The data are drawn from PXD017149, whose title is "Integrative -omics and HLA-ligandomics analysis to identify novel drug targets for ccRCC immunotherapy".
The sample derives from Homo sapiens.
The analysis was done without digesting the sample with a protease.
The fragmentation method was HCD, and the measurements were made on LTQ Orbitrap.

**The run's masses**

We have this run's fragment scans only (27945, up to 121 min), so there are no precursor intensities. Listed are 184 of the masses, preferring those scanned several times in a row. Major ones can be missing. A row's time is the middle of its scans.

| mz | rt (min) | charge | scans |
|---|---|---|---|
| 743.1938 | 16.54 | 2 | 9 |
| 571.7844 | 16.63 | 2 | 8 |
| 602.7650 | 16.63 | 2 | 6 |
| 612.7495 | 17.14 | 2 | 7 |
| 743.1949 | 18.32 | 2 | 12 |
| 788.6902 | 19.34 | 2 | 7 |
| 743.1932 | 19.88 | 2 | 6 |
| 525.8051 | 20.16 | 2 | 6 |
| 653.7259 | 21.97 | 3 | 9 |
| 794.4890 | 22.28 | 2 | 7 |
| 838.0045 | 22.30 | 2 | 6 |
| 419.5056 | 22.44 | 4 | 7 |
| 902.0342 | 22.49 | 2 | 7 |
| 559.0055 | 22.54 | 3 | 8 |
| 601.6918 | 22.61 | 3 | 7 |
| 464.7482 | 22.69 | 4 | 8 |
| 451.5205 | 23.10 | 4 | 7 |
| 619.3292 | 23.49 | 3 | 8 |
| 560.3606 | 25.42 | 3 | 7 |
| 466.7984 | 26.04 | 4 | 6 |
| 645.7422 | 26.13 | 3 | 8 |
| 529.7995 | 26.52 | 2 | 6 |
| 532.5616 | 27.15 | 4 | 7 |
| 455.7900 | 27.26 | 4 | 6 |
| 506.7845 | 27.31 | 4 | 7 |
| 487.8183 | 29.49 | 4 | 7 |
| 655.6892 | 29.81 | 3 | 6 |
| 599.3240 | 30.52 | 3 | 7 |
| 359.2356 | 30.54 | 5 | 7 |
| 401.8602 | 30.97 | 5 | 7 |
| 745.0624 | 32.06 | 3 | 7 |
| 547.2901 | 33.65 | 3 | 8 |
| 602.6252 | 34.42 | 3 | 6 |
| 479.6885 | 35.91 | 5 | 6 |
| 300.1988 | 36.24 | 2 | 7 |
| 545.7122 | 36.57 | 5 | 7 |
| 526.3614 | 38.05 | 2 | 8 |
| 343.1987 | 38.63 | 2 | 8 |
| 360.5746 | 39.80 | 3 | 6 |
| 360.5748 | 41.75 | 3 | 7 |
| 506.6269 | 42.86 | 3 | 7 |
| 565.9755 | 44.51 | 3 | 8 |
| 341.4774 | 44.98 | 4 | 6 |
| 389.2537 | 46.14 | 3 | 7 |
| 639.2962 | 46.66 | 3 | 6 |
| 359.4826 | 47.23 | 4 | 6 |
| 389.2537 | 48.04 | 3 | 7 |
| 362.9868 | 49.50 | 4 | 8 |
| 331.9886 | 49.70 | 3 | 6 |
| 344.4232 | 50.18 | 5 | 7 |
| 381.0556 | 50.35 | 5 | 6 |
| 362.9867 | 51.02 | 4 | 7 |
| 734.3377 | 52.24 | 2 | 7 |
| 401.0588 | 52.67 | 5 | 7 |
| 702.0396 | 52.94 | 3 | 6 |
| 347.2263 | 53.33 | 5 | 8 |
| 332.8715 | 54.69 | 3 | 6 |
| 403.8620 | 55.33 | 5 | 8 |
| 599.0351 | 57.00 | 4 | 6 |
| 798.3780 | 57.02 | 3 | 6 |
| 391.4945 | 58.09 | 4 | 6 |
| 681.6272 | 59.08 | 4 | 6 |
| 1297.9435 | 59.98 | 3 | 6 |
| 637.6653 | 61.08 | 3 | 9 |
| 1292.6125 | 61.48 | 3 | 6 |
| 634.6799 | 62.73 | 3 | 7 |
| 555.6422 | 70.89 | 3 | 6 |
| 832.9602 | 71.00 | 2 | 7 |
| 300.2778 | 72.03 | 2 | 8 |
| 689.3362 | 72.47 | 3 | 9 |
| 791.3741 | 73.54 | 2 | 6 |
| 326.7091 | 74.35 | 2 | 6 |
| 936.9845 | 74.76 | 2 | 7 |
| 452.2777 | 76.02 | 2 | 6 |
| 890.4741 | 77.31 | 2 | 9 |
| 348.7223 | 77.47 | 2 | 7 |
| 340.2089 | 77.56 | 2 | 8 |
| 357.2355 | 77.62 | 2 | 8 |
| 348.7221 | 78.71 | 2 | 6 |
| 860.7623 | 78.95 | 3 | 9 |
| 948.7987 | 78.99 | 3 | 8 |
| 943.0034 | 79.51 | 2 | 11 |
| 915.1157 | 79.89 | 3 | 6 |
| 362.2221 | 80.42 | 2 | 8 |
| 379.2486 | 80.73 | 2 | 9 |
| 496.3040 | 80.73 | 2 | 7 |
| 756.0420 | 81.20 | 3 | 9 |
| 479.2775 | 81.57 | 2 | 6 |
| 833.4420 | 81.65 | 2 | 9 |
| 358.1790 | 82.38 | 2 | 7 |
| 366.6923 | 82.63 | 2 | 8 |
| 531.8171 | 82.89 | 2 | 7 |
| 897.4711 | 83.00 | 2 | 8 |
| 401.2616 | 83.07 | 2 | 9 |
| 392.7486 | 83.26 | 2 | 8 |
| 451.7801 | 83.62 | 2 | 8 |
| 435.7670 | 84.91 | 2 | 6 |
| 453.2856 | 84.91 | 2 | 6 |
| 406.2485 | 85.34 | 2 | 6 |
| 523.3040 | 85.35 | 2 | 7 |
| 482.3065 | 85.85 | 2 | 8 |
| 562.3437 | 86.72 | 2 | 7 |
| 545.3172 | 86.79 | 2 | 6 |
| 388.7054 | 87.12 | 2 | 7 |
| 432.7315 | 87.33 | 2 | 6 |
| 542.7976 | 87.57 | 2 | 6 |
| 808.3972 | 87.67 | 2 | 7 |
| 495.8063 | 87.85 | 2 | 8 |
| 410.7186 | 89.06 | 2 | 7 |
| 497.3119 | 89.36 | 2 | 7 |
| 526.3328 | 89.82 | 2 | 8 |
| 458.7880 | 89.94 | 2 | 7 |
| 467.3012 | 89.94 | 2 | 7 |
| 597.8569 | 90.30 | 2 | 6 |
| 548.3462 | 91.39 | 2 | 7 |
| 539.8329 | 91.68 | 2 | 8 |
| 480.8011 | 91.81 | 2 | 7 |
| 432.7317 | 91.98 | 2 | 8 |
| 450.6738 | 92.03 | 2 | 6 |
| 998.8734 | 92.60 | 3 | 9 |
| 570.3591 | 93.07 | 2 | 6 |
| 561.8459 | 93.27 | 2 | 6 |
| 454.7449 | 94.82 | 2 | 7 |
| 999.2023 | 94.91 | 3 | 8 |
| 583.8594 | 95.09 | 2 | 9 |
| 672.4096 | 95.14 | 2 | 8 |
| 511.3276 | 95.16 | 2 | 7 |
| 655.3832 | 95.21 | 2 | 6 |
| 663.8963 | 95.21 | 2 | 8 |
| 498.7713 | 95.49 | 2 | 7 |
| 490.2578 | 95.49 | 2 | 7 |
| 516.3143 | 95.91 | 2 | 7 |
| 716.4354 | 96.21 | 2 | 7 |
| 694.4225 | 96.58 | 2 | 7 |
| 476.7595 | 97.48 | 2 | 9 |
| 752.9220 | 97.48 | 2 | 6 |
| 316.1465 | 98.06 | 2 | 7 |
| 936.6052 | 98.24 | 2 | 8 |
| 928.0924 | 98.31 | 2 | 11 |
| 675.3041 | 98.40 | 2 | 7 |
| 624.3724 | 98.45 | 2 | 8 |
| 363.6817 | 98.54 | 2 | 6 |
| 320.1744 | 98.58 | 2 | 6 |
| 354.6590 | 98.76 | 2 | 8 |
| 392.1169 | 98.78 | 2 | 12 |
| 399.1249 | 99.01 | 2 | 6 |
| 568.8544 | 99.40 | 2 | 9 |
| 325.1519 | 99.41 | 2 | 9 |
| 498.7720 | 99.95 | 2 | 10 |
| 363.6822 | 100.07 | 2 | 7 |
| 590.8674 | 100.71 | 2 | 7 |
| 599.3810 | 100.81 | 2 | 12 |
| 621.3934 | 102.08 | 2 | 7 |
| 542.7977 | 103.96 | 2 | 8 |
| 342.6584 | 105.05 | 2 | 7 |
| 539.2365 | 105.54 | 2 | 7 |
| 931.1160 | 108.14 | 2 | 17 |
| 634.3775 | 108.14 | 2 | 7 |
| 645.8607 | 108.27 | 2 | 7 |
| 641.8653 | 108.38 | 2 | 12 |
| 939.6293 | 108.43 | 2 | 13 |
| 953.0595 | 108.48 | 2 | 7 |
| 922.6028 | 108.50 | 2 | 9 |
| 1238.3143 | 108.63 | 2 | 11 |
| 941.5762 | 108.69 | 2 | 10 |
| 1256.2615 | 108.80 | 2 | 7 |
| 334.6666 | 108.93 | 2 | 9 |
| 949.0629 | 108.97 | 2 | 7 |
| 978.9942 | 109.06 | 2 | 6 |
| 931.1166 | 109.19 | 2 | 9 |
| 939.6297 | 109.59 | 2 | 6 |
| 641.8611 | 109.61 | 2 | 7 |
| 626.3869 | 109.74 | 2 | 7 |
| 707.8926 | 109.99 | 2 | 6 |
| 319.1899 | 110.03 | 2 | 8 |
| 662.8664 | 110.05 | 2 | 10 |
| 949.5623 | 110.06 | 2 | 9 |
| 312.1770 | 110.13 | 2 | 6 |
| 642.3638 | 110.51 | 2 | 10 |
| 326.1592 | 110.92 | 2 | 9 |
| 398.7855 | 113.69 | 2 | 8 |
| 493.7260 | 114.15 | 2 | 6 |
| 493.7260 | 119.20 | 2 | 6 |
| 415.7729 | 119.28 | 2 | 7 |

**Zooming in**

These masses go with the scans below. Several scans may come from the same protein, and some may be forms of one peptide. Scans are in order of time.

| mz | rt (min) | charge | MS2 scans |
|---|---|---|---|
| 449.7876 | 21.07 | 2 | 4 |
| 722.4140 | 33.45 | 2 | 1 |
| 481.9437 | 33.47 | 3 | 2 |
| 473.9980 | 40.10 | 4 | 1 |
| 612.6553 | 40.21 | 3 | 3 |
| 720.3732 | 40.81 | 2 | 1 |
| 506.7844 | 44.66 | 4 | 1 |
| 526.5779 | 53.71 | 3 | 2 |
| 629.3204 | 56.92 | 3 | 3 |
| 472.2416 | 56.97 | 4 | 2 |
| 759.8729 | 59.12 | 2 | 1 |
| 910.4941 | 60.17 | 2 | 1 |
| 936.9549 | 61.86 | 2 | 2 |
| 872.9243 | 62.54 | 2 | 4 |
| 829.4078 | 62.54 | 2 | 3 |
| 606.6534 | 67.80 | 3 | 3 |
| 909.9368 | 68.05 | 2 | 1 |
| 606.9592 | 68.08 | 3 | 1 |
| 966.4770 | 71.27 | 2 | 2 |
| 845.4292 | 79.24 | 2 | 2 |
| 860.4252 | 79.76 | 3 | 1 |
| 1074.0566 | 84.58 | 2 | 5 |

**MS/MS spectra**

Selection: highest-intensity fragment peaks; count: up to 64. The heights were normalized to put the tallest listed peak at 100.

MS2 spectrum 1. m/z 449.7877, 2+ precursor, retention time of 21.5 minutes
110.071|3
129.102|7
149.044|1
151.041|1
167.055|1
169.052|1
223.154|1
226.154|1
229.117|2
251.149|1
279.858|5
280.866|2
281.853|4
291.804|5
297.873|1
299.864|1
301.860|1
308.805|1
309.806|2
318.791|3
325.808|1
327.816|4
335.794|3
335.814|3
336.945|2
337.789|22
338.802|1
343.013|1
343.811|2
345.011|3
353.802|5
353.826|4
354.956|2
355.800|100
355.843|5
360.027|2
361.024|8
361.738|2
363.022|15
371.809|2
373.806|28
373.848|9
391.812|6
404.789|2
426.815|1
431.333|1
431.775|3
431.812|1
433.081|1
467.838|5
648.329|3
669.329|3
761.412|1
Interpretation: no confident match

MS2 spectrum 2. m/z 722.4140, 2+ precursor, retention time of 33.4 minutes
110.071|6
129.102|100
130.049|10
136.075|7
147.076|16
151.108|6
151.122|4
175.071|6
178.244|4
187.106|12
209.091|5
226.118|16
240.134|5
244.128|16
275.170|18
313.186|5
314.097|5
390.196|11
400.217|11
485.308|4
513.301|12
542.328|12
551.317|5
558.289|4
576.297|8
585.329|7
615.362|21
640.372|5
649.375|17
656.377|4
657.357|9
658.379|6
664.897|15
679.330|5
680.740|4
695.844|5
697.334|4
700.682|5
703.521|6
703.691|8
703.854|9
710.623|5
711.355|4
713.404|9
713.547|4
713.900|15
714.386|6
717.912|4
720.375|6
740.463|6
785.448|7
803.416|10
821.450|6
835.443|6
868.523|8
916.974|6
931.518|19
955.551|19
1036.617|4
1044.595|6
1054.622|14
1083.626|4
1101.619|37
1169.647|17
Interpretation: DVKGIKVQSVDKQ, high, 99%
Identified fragments:
y1-NH3	130.049
y1	147.076
a2	187.106
internal-DK	244.128
y2	275.170
y3	390.196
b4	400.217
a5	485.308
b5	513.301
y10^2	551.317
y5-H2O	558.289
y5	576.297
b11^2	585.329
y11^2	615.362
b12-H2O^2	640.372
b12^2	649.375
y12-NH3^2	656.377
y12^2	664.897
precursor-H2O^2	713.404
precursor-NH3^2	713.900
b7	740.463
y7	803.416
b8	868.523
y8	931.518
b9	955.551
b10-H2O	1036.617
y9	1044.595
b10	1054.622
y10	1101.619
b11	1169.647

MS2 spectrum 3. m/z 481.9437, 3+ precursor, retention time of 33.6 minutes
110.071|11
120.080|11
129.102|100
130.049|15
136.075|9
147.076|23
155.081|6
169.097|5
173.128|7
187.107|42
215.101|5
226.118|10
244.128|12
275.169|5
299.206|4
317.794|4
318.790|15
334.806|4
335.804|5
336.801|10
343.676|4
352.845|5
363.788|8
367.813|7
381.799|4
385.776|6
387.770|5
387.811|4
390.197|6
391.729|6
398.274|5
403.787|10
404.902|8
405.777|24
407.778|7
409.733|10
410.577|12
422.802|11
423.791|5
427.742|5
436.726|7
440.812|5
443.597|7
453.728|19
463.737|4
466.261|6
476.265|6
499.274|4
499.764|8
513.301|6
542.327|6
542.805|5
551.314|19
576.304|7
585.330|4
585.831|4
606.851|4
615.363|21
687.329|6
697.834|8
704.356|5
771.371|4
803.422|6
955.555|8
The same neutral mass as scan 2, at another charge and at about the same time. Recurring here: that scan's b11^2, y1, y2, y3, y5, y7, y10^2 and y11^2.
Interpretation: DVKGIKVQSVDKQ, high, 99%
Identified fragments:
y1-NH3	130.049
y1	147.076
a2	187.107
b2	215.101
y2	275.169
internal-KGI	299.206
y6-H2O^2	343.676
y3	390.197
internal-VKGI	398.274
y11^3	410.577
y12^3	443.597
y8^2	466.261
precursor-NH3^3	476.265
b5	513.301
y10-NH3^2	542.805
y10^2	551.314
y5	576.304
b11^2	585.330
b11^2 iso1	585.831
y11-NH3^2	606.851
y11^2	615.363
y6-NH3	687.329
y6	704.356
y7	803.422
b9	955.555

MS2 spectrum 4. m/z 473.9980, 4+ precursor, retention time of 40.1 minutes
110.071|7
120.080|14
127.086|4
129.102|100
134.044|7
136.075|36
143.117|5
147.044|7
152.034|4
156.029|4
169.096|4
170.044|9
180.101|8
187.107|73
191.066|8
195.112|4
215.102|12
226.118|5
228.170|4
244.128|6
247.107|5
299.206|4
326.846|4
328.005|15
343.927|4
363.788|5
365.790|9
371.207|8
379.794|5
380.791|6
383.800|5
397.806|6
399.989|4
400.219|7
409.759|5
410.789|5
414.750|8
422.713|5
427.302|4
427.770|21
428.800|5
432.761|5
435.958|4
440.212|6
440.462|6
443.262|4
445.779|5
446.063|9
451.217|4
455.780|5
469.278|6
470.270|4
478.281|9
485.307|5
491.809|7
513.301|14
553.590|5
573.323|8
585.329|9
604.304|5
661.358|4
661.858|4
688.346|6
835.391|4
Compared with scan 2, the neutral mass is about 449.15 Da heavier. The peaks in common include that scan's b4, b5 and b11^2.
Interpretation: DVKGIKVQSVDKQYNDG, fairly high, 90%
Identified fragments:
immonium Y	136.075
a2	187.107
y2	191.066
b2	215.102
internal-KGI	299.206
b4	400.219
internal-KGIK	427.302
internal-KVQS	443.262
b9-H2O^2	469.278
b9^2	478.281
a5	485.307
b5	513.301
b11^2	585.329

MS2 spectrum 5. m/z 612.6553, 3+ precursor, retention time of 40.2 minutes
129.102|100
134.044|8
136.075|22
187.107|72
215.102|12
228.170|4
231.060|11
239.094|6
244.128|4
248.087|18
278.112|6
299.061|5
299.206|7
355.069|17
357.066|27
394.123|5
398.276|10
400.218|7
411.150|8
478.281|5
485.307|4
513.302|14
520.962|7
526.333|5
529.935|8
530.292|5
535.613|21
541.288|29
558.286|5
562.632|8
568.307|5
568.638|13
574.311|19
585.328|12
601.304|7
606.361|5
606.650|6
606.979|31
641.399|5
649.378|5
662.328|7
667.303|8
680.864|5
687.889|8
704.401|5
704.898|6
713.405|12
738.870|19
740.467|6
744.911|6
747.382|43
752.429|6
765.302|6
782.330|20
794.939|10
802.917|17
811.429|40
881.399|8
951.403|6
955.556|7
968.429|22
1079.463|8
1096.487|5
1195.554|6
Compared with scan 4, this peptide measures about 57.02 Da lighter. Shared peaks include scan 4's b2, b4, b5, b9^2 and b11^2. Moved by the same mass: that scan's y2 to 134.044 (y1 here).
Interpretation: DVKGIKVQSVDKQYND, high, 99%
Identified fragments:
y1	134.044
immonium Y	136.075
a2	187.107
b2	215.102
internal-VK	228.170
y2-NH3	231.060
internal-DK	244.128
y2	248.087
internal-YN	278.112
internal-KGI	299.206
y3-NH3	394.123
internal-VKGI	398.276
b4	400.218
y3	411.150
b9^2	478.281
a5	485.307
b5	513.302
y14^3	541.288
y15^3	574.311
b11^2	585.328
precursor-H2O^3	606.650
precursor-NH3^3	606.979
b6	641.399
b12^2	649.378
y11^2	662.328
y5	667.303
b13-H2O^2	704.401
b13-NH3^2	704.898
b13^2	713.405
y13-NH3^2	738.870
b7	740.467
y13^2	747.382
y6-NH3	765.302
y6	782.330
b14^2	794.939
y14-NH3^2	802.917
y14^2	811.429
y7	881.399
y8-NH3	951.403
b9	955.556
y8	968.429
y9-NH3	1079.463
y9	1096.487
y10	1195.554

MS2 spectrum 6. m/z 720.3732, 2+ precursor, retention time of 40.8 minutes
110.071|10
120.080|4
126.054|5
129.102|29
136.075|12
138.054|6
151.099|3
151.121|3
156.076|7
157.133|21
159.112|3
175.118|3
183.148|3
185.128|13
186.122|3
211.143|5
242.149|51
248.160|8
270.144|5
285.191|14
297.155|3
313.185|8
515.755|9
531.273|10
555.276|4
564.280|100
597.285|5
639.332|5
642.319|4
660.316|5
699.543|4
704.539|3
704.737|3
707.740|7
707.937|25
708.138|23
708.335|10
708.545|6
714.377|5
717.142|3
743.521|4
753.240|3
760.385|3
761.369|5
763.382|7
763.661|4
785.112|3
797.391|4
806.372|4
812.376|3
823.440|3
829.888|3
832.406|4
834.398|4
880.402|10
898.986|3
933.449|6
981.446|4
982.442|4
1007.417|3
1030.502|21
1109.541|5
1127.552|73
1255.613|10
Interpretation: AIGAPPTATEGPETK, high, 99%
Identified fragments:
y1-H2O	129.102
a2	157.133
b2	185.128
b3	242.149
y2	248.160
internal-PTA	270.144
a4	285.191
b4	313.185
y10^2	515.755
y5	531.273
y11-H2O^2	555.276
y11^2	564.280
internal-PPTATE	597.285
y6	660.316
y7	761.369
y8	832.406
y9	933.449
y10	1030.502
y11-H2O	1109.541
y11	1127.552
y13	1255.613

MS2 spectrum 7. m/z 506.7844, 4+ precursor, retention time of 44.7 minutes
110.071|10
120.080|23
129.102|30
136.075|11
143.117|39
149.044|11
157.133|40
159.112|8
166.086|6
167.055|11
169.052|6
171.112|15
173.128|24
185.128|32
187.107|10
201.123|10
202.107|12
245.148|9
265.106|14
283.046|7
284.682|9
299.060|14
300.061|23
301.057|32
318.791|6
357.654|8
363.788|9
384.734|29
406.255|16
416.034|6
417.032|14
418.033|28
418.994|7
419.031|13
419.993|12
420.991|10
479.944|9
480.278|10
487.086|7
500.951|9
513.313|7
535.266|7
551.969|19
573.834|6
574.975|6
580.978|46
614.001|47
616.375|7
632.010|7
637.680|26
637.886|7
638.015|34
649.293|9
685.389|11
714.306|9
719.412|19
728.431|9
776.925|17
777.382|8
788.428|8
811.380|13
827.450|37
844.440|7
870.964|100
Interpretation: LAVSTDYKKLKKDRPDF, high, 99%
Identified fragments:
immonium F	120.080
immonium Y	136.075
internal-AV-CO	143.117
a2	157.133
internal-VS-CO	159.112
y1	166.086
internal-AV	171.112
b2	185.128
internal-VS	187.107
y11^3	479.944
y11^3 iso1	480.278
y13^3	551.969
y9^2	573.834
y14^3	580.978
y15^3	614.001
y16^3	637.680
y10^2	637.886
y16^3 iso1	638.015
y5	649.293
y11^2	719.412
y12^2	776.925
y6	777.382
y13^2	827.450
y14^2	870.964

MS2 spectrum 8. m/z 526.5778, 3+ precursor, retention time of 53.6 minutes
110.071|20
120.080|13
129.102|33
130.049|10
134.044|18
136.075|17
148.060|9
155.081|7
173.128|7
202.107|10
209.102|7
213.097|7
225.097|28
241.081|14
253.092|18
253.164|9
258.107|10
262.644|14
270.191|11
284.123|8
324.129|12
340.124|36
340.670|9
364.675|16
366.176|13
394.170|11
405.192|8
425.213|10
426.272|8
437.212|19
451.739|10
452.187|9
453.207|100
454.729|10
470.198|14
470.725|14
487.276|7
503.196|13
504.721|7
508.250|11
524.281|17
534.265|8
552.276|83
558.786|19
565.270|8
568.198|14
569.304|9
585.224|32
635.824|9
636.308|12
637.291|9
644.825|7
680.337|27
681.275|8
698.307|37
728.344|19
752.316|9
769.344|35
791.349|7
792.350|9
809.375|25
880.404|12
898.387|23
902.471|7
Interpretation: SHDLVQEAIDHAQD, high, 99%
Identified fragments:
immonium H	110.071
y1	134.044
internal-HA	209.102
b2	225.097
internal-HD	253.092
internal-QE	258.107
internal-DHA	324.129
b3	340.124
b6^2	340.670
internal-HDL	366.176
b7^2	405.192
a4	425.213
internal-AIDH	437.212
y4-H2O	452.187
b4	453.207
y4	470.198
y9-H2O^2	504.721
a5	524.281
b5-H2O	534.265
b5	552.276
y5-NH3	568.198
y5	585.224
b6	680.337
y6-NH3	681.275
y6	698.307
y7-NH3	752.316
y7	769.344
b7-NH3	792.350
b7	809.375
b8	880.404
y8	898.387

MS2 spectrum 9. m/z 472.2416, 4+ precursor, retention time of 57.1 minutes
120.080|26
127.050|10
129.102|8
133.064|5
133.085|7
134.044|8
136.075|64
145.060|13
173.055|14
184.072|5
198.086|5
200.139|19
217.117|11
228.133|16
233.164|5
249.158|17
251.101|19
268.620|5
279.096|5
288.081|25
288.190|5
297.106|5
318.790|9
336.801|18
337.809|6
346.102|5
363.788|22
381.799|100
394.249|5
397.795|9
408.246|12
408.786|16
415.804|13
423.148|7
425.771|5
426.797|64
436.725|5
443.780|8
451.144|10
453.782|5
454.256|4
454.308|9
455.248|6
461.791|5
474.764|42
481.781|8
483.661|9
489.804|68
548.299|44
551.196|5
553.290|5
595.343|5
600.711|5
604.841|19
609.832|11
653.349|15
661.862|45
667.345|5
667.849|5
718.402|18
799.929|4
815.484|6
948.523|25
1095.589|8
Interpretation: DGDYINIFPKRKAAYD, high, 99%
Identified fragments:
immonium F	120.080
y1	134.044
immonium Y	136.075
a2	145.060
b2	173.055
y2-H2O	279.096
b3	288.081
y2	297.106
a4	423.148
b4	451.144
y8^2	474.764
y9^2	548.299
y10^2	604.841
y11-NH3^2	653.349
y11^2	661.862
y12^2	718.402
y13^2	799.929
y8	948.523
y9	1095.589

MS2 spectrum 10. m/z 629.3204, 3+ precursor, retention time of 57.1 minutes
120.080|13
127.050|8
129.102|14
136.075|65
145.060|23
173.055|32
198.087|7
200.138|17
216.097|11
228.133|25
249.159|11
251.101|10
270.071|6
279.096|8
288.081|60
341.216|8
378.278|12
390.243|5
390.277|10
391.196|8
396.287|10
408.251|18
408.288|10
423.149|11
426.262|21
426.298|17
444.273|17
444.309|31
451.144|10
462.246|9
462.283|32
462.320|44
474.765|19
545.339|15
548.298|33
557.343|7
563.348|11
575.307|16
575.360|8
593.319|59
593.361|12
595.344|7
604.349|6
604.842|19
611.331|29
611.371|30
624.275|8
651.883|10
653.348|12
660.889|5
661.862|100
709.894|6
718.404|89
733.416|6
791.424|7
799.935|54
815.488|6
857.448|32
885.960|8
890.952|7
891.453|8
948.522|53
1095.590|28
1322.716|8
The same neutral mass as scan 9, at another charge and at about the same time. Recurring here: scan 9's y8, y8^2, y9, y9^2, y10^2, y11^2, y12^2 and y13^2.
Interpretation: DGDYINIFPKRKAAYD, high, 99%
Identified fragments:
immonium F	120.080
immonium Y	136.075
a2	145.060
b2	173.055
internal-KA	200.138
internal-IN	228.133
b3-H2O	270.071
y2-H2O	279.096
b3	288.081
internal-INI	341.216
internal-YIN	391.196
a4	423.149
b4	451.144
y8^2	474.765
y9^2	548.298
y10^2	604.842
y11-NH3^2	653.348
y11^2	661.862
y12-NH3^2	709.894
y12^2	718.404
y13-NH3^2	791.424
y13^2	799.935
y14^2	857.448
y15^2	885.960
y8	948.522
y9	1095.590
y11	1322.716

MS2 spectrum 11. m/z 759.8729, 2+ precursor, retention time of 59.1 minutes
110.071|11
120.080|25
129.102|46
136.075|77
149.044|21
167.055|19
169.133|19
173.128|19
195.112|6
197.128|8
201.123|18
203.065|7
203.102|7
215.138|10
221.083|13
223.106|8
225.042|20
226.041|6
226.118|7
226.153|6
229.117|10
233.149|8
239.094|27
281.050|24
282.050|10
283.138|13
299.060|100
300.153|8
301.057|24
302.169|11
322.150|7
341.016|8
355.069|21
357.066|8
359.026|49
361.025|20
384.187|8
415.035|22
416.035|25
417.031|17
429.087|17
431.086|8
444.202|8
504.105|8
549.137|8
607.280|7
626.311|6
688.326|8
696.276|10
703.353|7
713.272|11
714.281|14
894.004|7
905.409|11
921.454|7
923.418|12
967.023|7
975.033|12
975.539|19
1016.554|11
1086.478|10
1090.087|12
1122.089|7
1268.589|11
Interpretation: SNNKYAASSYLSLT, fairly high, 90%
Identified fragments:
immonium Y	136.075
y2-H2O	215.138
y2	233.149
y3-H2O	302.169
b5	607.280
b9-H2O	905.409
b9	923.418
b10	1086.478
b12-H2O	1268.589

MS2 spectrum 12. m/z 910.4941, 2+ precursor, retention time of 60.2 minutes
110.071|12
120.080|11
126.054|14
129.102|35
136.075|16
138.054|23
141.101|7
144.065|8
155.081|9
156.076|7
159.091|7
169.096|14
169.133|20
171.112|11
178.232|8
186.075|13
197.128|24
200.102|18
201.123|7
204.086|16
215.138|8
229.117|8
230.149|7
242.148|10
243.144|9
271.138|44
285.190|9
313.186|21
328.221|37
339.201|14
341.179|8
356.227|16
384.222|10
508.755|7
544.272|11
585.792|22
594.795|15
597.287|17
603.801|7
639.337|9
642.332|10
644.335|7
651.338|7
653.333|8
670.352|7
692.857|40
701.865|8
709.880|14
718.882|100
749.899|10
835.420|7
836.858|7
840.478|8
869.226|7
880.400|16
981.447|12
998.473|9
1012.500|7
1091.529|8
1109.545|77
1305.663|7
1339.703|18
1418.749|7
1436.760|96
Interpretation: AAIGAPPTATEGPETKPVL, fairly high, 90%
Identified fragments:
internal-AIG	242.148
a4	285.190
b4	313.186
y3	328.221
internal-IGAP	339.201
a5	356.227
b5	384.222
internal-PPTATE	597.287
y13^2	670.352
y14-H2O^2	709.880
y14^2	718.882
y8	840.478
y13	1339.703
y14-H2O	1418.749
y14	1436.760

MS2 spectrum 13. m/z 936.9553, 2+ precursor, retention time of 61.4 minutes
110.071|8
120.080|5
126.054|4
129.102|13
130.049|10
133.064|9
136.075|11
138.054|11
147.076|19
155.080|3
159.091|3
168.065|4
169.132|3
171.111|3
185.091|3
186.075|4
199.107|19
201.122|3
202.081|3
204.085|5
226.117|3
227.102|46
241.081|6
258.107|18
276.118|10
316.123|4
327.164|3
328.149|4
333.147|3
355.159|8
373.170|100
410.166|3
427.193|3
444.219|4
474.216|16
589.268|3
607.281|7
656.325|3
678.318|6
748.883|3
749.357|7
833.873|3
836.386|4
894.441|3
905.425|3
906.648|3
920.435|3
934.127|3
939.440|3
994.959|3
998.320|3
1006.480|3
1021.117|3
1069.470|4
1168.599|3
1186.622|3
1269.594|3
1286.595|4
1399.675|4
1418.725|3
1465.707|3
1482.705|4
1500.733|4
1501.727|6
Interpretation: SNNKYAASSYLSLTPEQ, high, 99%
Identified fragments:
y1-NH3	130.049
immonium Y	136.075
y1	147.076
internal-TP-CO	171.111
internal-TP	199.107
internal-LS	201.122
b2	202.081
internal-PE	227.102
y2-H2O	258.107
y2	276.118
b3	316.123
internal-TPE	328.149
y3-H2O	355.159
y3	373.170
b4-NH3	427.193
b4	444.219
y4	474.216
b5-H2O	589.268
b5	607.281
y6-H2O	656.325
b6	678.318
b7	749.357
b8	836.386
b12	1286.595
b13	1399.675
b14-H2O	1482.705
b14	1500.733
b14 iso1	1501.727

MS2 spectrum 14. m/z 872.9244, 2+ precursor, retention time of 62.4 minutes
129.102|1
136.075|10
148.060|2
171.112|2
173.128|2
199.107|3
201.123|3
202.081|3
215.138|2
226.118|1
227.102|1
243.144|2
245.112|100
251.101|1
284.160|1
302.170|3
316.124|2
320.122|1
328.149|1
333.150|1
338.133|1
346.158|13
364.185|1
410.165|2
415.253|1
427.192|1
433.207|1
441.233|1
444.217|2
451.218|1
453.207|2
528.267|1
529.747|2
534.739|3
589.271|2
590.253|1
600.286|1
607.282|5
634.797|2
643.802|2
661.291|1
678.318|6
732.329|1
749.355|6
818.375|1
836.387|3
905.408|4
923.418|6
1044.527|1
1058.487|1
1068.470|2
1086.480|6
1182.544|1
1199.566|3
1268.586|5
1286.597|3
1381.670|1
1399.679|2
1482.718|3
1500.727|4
Relative to scan 13, the neutral mass is about 128.06 Da lighter. The peaks in common include scan 13's b4, b5, b6, b7, b8, b12, b13 and b14. Shifted by that mass: scan 13's y2 to 148.060 (y1 here), y3 to 245.112 (y2 here), y4 to 346.158 (y3 here).
Interpretation: SNNKYAASSYLSLTPE, high, 99%
Identified fragments:
immonium Y	136.075
y1	148.060
internal-TP-CO	171.112
internal-LS-CO	173.128
internal-TP	199.107
internal-LS	201.123
b2	202.081
internal-LT	215.138
y2-H2O	227.102
internal-NK	243.144
y2	245.112
internal-SY	251.101
internal-SLT-H2O	284.160
internal-SLT	302.170
b3	316.124
internal-SSY-H2O	320.122
y3-H2O	328.149
internal-SSY	338.133
y3	346.158
internal-SYL	364.185
internal-LSLT	415.253
b4-NH3	427.192
y4-H2O	441.233
b4	444.217
internal-SSYL	451.218
b9-H2O^2	453.207
y5-H2O	528.267
b10-H2O^2	534.739
b5-H2O	589.271
b5-NH3	590.253
b11^2	600.286
b5	607.282
b12-H2O^2	634.797
b12^2	643.802
b6-NH3	661.291
b6	678.318
b7-NH3	732.329
b7	749.355
b8-H2O	818.375
b8	836.387
b9-H2O	905.408
b9	923.418
a10	1058.487
b10-H2O	1068.470
b10	1086.480
b11-NH3	1182.544
b11	1199.566
b12-H2O	1268.586
b12	1286.597
b13-H2O	1381.670
b13	1399.679
b14-H2O	1482.718
b14	1500.727

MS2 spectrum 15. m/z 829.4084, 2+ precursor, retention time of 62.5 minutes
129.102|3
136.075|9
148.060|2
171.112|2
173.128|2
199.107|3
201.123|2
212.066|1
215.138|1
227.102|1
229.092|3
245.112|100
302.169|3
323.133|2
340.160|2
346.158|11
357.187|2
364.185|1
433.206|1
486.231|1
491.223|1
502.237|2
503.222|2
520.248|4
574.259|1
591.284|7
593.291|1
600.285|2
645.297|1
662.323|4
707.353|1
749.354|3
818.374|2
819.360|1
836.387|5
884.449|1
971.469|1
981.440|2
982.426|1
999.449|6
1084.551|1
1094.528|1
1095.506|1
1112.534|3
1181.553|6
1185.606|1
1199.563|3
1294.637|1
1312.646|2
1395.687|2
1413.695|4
Against scan 14, this peptide measures about 87.03 Da lighter. Shared peaks include that scan's y1, y2 and y3. Shifted by that mass: scan 14's b3 to 229.092 (b2 here), b4 to 357.187 (b3 here), b5 to 520.248 (b4 here), b6 to 591.284 (b5 here), b7 to 662.323 (b6 here).
Interpretation: NNKYAASSYLSLTPE, high, 99%
Identified fragments:
immonium Y	136.075
y1	148.060
internal-TP-CO	171.112
internal-LS-CO	173.128
internal-TP	199.107
internal-LS	201.123
b2-NH3	212.066
internal-LT	215.138
y2-H2O	227.102
b2	229.092
y2	245.112
internal-SLT	302.169
b3-NH3	340.160
y3	346.158
b3	357.187
internal-SYL	364.185
b9-H2O^2	491.223
b4-H2O	502.237
b4-NH3	503.222
b4	520.248
b5-NH3	574.259
b5	591.284
b11^2	600.285
b6-NH3	645.297
b6	662.323
b13^2	707.353
b7	749.354
b8-H2O	818.374
b8-NH3	819.360
b8	836.387
b9-H2O	981.440
b9-NH3	982.426
b9	999.449
b10-H2O	1094.528
b10-NH3	1095.506
b10	1112.534
b11-H2O	1181.553
b11	1199.563
b12-H2O	1294.637
b12	1312.646
b13-H2O	1395.687
b13	1413.695

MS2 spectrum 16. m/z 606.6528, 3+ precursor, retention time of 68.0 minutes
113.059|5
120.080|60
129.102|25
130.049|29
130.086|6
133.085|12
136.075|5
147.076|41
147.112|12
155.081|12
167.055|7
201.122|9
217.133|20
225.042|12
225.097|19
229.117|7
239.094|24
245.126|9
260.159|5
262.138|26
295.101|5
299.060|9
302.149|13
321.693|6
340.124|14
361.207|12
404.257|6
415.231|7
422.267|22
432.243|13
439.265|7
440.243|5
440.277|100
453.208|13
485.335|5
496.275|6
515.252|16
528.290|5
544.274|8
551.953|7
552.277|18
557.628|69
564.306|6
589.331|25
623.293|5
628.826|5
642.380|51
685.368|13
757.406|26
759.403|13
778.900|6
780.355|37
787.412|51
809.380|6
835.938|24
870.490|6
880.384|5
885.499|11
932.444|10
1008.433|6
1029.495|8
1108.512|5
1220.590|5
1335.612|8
Interpretation: FPGFLENQKDPLAVDK, high, 99%
Identified fragments:
immonium F	120.080
y1-H2O	129.102
y1-NH3	130.086
y1	147.112
a2	217.133
b2	245.126
y2	262.138
b3	302.149
y6^2	321.693
y3	361.207
internal-PGFL	415.231
y4	432.243
internal-PLAVD	496.275
internal-PGFLE	544.274
y15^3	557.628
y10^2	564.306
y11^2	628.826
y6	642.380
y12^2	685.368
y7	757.406
b14^2	778.900
y14^2	787.412
y15^2	835.938
y8	885.499
Probable co-eluting peptide: SHDLVQEAIDHAQDLQ (3+, m/z 606.96): y1 147.076, b2 225.097, y2 260.159, b3 340.124, b4 453.208, b5 552.277, b7 809.380

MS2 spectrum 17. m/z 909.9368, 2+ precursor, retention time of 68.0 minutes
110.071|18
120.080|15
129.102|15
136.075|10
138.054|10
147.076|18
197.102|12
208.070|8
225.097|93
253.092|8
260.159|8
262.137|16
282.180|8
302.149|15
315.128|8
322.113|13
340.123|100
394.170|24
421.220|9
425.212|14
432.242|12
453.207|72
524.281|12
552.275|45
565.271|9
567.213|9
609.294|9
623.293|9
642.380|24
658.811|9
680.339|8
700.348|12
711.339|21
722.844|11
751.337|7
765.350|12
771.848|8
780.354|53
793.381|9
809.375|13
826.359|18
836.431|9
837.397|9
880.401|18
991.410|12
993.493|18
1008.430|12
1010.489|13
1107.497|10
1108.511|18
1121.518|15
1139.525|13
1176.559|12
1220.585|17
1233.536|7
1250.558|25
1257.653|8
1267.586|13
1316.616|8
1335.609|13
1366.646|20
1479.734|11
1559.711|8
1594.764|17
Against scan 8, this peptide measures about 241.15 Da heavier. The peaks in common include that scan's b2, b3, b4, b5, b6 and b7. Shifted by that mass: that scan's y4 to 711.339 (y6 here), y5 to 826.359 (y7 here), y7 to 1010.489 (y9 here), y8 to 1139.525 (y10 here).
Interpretation: SHDLVQEAIDHAQDLQ, high, 99%
Identified fragments:
immonium H	110.071
y1	147.076
a2	197.102
b2	225.097
internal-HD	253.092
y2	260.159
internal-AQD	315.128
b3-H2O	322.113
b3	340.123
a4	425.212
b4	453.207
a5	524.281
b5	552.275
b11^2	623.293
b12^2	658.811
b6	680.339
y6	711.339
b13^2	722.844
b14-NH3^2	771.848
b14^2	780.354
b7	809.375
y7	826.359
b9	993.493
y9	1010.489
b10	1108.511
y10-H2O	1121.518
y10	1139.525
y11-NH3	1250.558
y11	1267.586
b12	1316.616
y12	1366.646
y13	1479.734
b14	1559.711
y14	1594.764
Probable co-eluting peptide: FPGFLENQKDPLAVDK (2+, m/z 909.47): y2 262.137, b3 302.149, y4 432.242, y6 642.380, b10 1176.559

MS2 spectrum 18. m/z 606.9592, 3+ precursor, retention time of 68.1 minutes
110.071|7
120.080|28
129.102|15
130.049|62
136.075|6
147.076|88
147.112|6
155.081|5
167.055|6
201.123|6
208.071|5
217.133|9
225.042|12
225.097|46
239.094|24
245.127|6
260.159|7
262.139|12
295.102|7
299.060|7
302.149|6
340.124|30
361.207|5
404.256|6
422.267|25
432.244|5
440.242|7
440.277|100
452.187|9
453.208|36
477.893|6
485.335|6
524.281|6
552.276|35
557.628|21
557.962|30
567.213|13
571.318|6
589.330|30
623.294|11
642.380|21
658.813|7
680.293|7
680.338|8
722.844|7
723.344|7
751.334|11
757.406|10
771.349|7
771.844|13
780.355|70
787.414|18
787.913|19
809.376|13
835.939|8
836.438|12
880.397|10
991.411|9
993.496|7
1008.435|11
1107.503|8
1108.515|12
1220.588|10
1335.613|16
The same neutral mass as scan 17, in a different charge state and at about the same time. The peaks in common include that scan's b9, b10, b11^2, b12^2, b13^2, b14^2, y1 and y2.
Interpretation: SHDLVQEAIDHAQDLQ, high, 99%
Identified fragments:
immonium H	110.071
y1-NH3	130.049
y1	147.076
b2	225.097
y2	260.159
b3	340.124
internal-DHAQ	452.187
b4	453.208
a5	524.281
b5	552.276
b11^2	623.294
b12^2	658.813
b6	680.338
b13^2	722.844
b13^2 iso1	723.344
b14-H2O^2	771.349
b14-NH3^2	771.844
b14^2	780.355
b7	809.376
b9	993.496
b10	1108.515
Probable co-eluting peptide: FPGFLENQKDPLAVDK (3+, m/z 606.65): y1 147.112, b2 245.127, y2 262.139, b3 302.149, y3 361.207, y4 432.244, y6 642.380, y7 757.406

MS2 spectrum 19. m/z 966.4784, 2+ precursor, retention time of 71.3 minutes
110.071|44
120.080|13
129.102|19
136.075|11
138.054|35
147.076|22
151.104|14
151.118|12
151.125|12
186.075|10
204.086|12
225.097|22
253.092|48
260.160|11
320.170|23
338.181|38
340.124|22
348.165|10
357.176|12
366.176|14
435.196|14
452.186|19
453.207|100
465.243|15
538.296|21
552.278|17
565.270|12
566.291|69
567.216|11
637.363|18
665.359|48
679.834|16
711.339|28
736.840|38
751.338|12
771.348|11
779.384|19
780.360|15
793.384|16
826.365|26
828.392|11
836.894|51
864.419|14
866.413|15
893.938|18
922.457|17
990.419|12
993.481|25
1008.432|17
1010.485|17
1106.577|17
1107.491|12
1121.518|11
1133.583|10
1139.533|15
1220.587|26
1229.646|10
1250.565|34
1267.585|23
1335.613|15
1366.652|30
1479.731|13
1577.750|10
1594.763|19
Compared with scan 17, the neutral mass is about 113.08 Da heavier. Shared peaks include scan 17's y6, y7, y9, y10, y11, y12, y13 and y14. Shifted by that mass: that scan's b2 to 338.181 (b3 here), b3 to 453.207 (b4 here), b4 to 566.291 (b5 here), b5 to 665.359 (b6 here), b7 to 922.457 (b8 here).
Interpretation: LSHDLVQEAIDHAQDLQ, high, 99%
Identified fragments:
immonium H	110.071
y1	147.076
internal-SH	225.097
internal-HD	253.092
y2	260.160
b3-H2O	320.170
b3	338.181
internal-SHD	340.124
y3-H2O	357.176
internal-HDL	366.176
b4-H2O	435.196
internal-DHAQ	452.186
b4	453.207
internal-HDLV	465.243
a5	538.296
b5	566.291
a6	637.363
b6	665.359
b12^2	679.834
y6	711.339
b14^2	779.384
y7	826.365
b15^2	836.894
y15^2	866.413
b8	922.457
y9	1010.485
b10	1106.577
y10-H2O	1121.518
y10	1139.533
y11-NH3	1250.565
y11	1267.585
y12	1366.652
y13	1479.731
y14-NH3	1577.750
y14	1594.763

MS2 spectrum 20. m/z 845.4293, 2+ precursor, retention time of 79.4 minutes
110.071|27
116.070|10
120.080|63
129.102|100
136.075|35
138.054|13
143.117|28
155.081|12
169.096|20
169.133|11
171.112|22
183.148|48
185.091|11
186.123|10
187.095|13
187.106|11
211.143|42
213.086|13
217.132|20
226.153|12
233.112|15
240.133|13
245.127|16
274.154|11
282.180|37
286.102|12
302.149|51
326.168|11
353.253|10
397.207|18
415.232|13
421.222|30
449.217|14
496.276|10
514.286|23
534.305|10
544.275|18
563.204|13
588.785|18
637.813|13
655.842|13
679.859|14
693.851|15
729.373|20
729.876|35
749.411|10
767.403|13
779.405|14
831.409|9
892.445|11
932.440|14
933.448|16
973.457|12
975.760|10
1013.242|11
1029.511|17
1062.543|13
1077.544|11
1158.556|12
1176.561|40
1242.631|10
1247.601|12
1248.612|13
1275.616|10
Relative to scan 16, the neutral mass is about 128.09 Da lighter. The peaks in common include that scan's b2 and b3. Shifted by that mass: that scan's y3 to 233.112 (y2 here), y6 to 514.286 (y5 here).
Interpretation: FPGFLENQKDPLAVD, high, 99%
Identified fragments:
immonium F	120.080
a2	217.132
y2	233.112
b2	245.127
a3	274.154
internal-PLA	282.180
b3	302.149
internal-DPL	326.168
internal-DPLA	397.207
internal-PGFL	415.232
a4	421.222
b4	449.217
y5-H2O	496.276
y5	514.286
internal-PGFLE	544.275
b10^2	588.785
b12^2	693.851
b13^2	729.373
b8	933.448
b10-H2O	1158.556
b10	1176.561

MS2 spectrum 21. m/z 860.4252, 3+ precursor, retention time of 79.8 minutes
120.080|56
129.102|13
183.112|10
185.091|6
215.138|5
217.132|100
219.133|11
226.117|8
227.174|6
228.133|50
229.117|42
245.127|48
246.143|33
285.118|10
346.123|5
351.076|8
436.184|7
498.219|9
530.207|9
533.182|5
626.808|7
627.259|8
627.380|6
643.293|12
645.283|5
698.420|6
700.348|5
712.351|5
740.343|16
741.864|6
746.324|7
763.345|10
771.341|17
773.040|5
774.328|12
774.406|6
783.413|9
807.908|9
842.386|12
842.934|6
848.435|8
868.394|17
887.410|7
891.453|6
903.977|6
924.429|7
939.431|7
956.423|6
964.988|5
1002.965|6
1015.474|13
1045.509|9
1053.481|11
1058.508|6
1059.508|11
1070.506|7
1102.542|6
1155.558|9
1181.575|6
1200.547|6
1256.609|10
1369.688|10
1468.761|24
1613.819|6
Interpretation: PPSSEELQANKATLVCLISDFYPG, fairly high, 90%
Identified fragments:
immonium F	120.080
b5	498.219
b12^2	626.808
b6	627.259
a7	712.351
b7	740.343
b15-H2O^2	774.406
b15^2	783.413
b8	868.394
b17^2	891.453
b9	939.431
b10	1053.481
b11	1181.575

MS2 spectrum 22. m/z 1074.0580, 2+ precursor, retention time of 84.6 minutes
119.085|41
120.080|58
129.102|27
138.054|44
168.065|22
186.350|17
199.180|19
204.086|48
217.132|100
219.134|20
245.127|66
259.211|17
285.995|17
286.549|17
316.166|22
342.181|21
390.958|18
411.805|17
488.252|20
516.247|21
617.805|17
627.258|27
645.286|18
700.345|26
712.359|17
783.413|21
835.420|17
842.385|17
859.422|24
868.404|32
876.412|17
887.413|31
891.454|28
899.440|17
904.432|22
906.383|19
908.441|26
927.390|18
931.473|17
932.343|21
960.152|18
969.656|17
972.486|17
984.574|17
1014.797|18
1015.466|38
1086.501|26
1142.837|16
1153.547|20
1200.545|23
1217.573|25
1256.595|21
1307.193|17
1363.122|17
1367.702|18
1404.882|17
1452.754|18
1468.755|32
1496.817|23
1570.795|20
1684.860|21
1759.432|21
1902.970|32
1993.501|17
Interpretation: FPPSSEELQANKATLVCLIS, fairly high, 95%
Identified fragments:
immonium F	120.080
a2	217.132
y2	219.134
b2	245.127
internal-LVC	316.166
b3	342.181
b5	516.247
internal-PPSSEE	627.258
b6	645.286
b13^2	700.345
b8	887.413
b17-H2O^2	899.440
b17^2	908.441
b9	1015.466
b10	1086.501
b11	1200.545
y18	1902.970

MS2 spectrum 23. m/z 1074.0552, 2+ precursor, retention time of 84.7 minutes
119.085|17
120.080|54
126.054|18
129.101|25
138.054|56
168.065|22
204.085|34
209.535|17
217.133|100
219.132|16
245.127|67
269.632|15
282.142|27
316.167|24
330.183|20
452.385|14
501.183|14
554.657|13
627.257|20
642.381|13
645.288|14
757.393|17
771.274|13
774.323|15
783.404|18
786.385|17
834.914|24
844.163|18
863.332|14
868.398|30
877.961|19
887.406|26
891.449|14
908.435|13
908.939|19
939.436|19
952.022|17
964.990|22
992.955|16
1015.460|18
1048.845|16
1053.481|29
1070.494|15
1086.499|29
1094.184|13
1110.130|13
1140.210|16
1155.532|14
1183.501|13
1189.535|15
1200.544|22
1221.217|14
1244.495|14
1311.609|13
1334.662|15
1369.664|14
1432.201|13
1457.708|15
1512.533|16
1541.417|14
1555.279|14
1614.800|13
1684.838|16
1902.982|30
The same precursor as scan 22 and at about the same time. Recurring here: scan 22's b6, b8, b9, b10, b11, b17^2, y2 and y18.
Interpretation: FPPSSEELQANKATLVCLIS, fairly high, 90%
Identified fragments:
immonium F	120.080
a2	217.133
y2	219.132
b2	245.127
internal-PPS	282.142
internal-LVC	316.167
internal-CLI	330.183
internal-PPSSEE	627.257
b6	645.288
b7	774.323
b8	887.406
b17^2	908.435
b17^2 iso1	908.939
b18^2	964.990
b9	1015.460
b10	1086.499
b11-NH3	1183.501
b11	1200.544
b12-NH3	1311.609
y15-NH3	1614.800
y18	1902.982

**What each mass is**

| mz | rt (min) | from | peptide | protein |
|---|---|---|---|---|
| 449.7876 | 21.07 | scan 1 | unlabelled | - |
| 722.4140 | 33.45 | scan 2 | DVKGIKVQSVDKQ | LAMA4 |
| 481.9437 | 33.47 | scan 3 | DVKGIKVQSVDKQ | LAMA4 |
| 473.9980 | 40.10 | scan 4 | DVKGIKVQSVDKQYNDG | LAMA4 |
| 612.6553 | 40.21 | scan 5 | DVKGIKVQSVDKQYND | LAMA4 |
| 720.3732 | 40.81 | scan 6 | AIGAPPTATEGPETK | TRIM28 |
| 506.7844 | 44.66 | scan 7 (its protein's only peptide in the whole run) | LAVSTDYKKLKKDRPDF | NDUFA4L2 (rests on one peptide) |
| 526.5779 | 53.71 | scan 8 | SHDLVQEAIDHAQD | LAMA4 |
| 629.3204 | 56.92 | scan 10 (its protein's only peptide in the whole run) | DGDYINIFPKRKAAYD | ADGRL4 (rests on one peptide) |
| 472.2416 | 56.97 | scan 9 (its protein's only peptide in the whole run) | DGDYINIFPKRKAAYD | ADGRL4 (rests on one peptide) |
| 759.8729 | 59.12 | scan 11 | SNNKYAASSYLSLT | IGLC2 (or a close relative) |
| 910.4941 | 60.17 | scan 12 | AAIGAPPTATEGPETKPVL | TRIM28 |
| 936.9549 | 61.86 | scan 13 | SNNKYAASSYLSLTPEQ | IGLC2 (or a close relative) |
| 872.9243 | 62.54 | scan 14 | SNNKYAASSYLSLTPE | IGLC2 (or a close relative) |
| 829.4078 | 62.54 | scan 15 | NNKYAASSYLSLTPE | IGLC2 (or a close relative) |
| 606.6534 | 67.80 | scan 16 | FPGFLENQKDPLAVDK | S100A10 |
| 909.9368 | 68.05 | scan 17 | SHDLVQEAIDHAQDLQ | LAMA4 |
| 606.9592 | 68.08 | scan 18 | SHDLVQEAIDHAQDLQ | LAMA4 |
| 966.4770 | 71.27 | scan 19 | LSHDLVQEAIDHAQDLQ | LAMA4 |
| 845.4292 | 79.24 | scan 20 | FPGFLENQKDPLAVD | S100A10 |
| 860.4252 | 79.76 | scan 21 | PPSSEELQANKATLVCLISDFYPG | IGLC2 (or a close relative) |
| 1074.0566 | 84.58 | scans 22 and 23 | FPPSSEELQANKATLVCLIS | IGLC2 (or a close relative) |

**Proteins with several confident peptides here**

- Scans 2, 3, 4, 5, 8, 17, 18 and 19: 6 peptides of Laminin subunit alpha-4 (LAMA4, Q16363). These scans cover residues 582-598 and 1294-1310 of its 1823 residues.
- Scans 6 and 12: 2 peptides of Transcription intermediary factor 1-beta (TRIM28, Q13263). These scans cover residues 560-578 of its 835 residues.
- Scans 11, 13, 14, 15, 21, 22 and 23: 6 peptides of Immunoglobulin lambda constant 2 (IGLC2, P0DOY2). These scans cover residues 12-36 and 62-78 of its 106 residues. Each could also come from a close relative.
- Scans 16 and 20: 2 peptides of Protein S100-A10 (S100A10, P60903). These scans cover residues 39-54 of its 97 residues.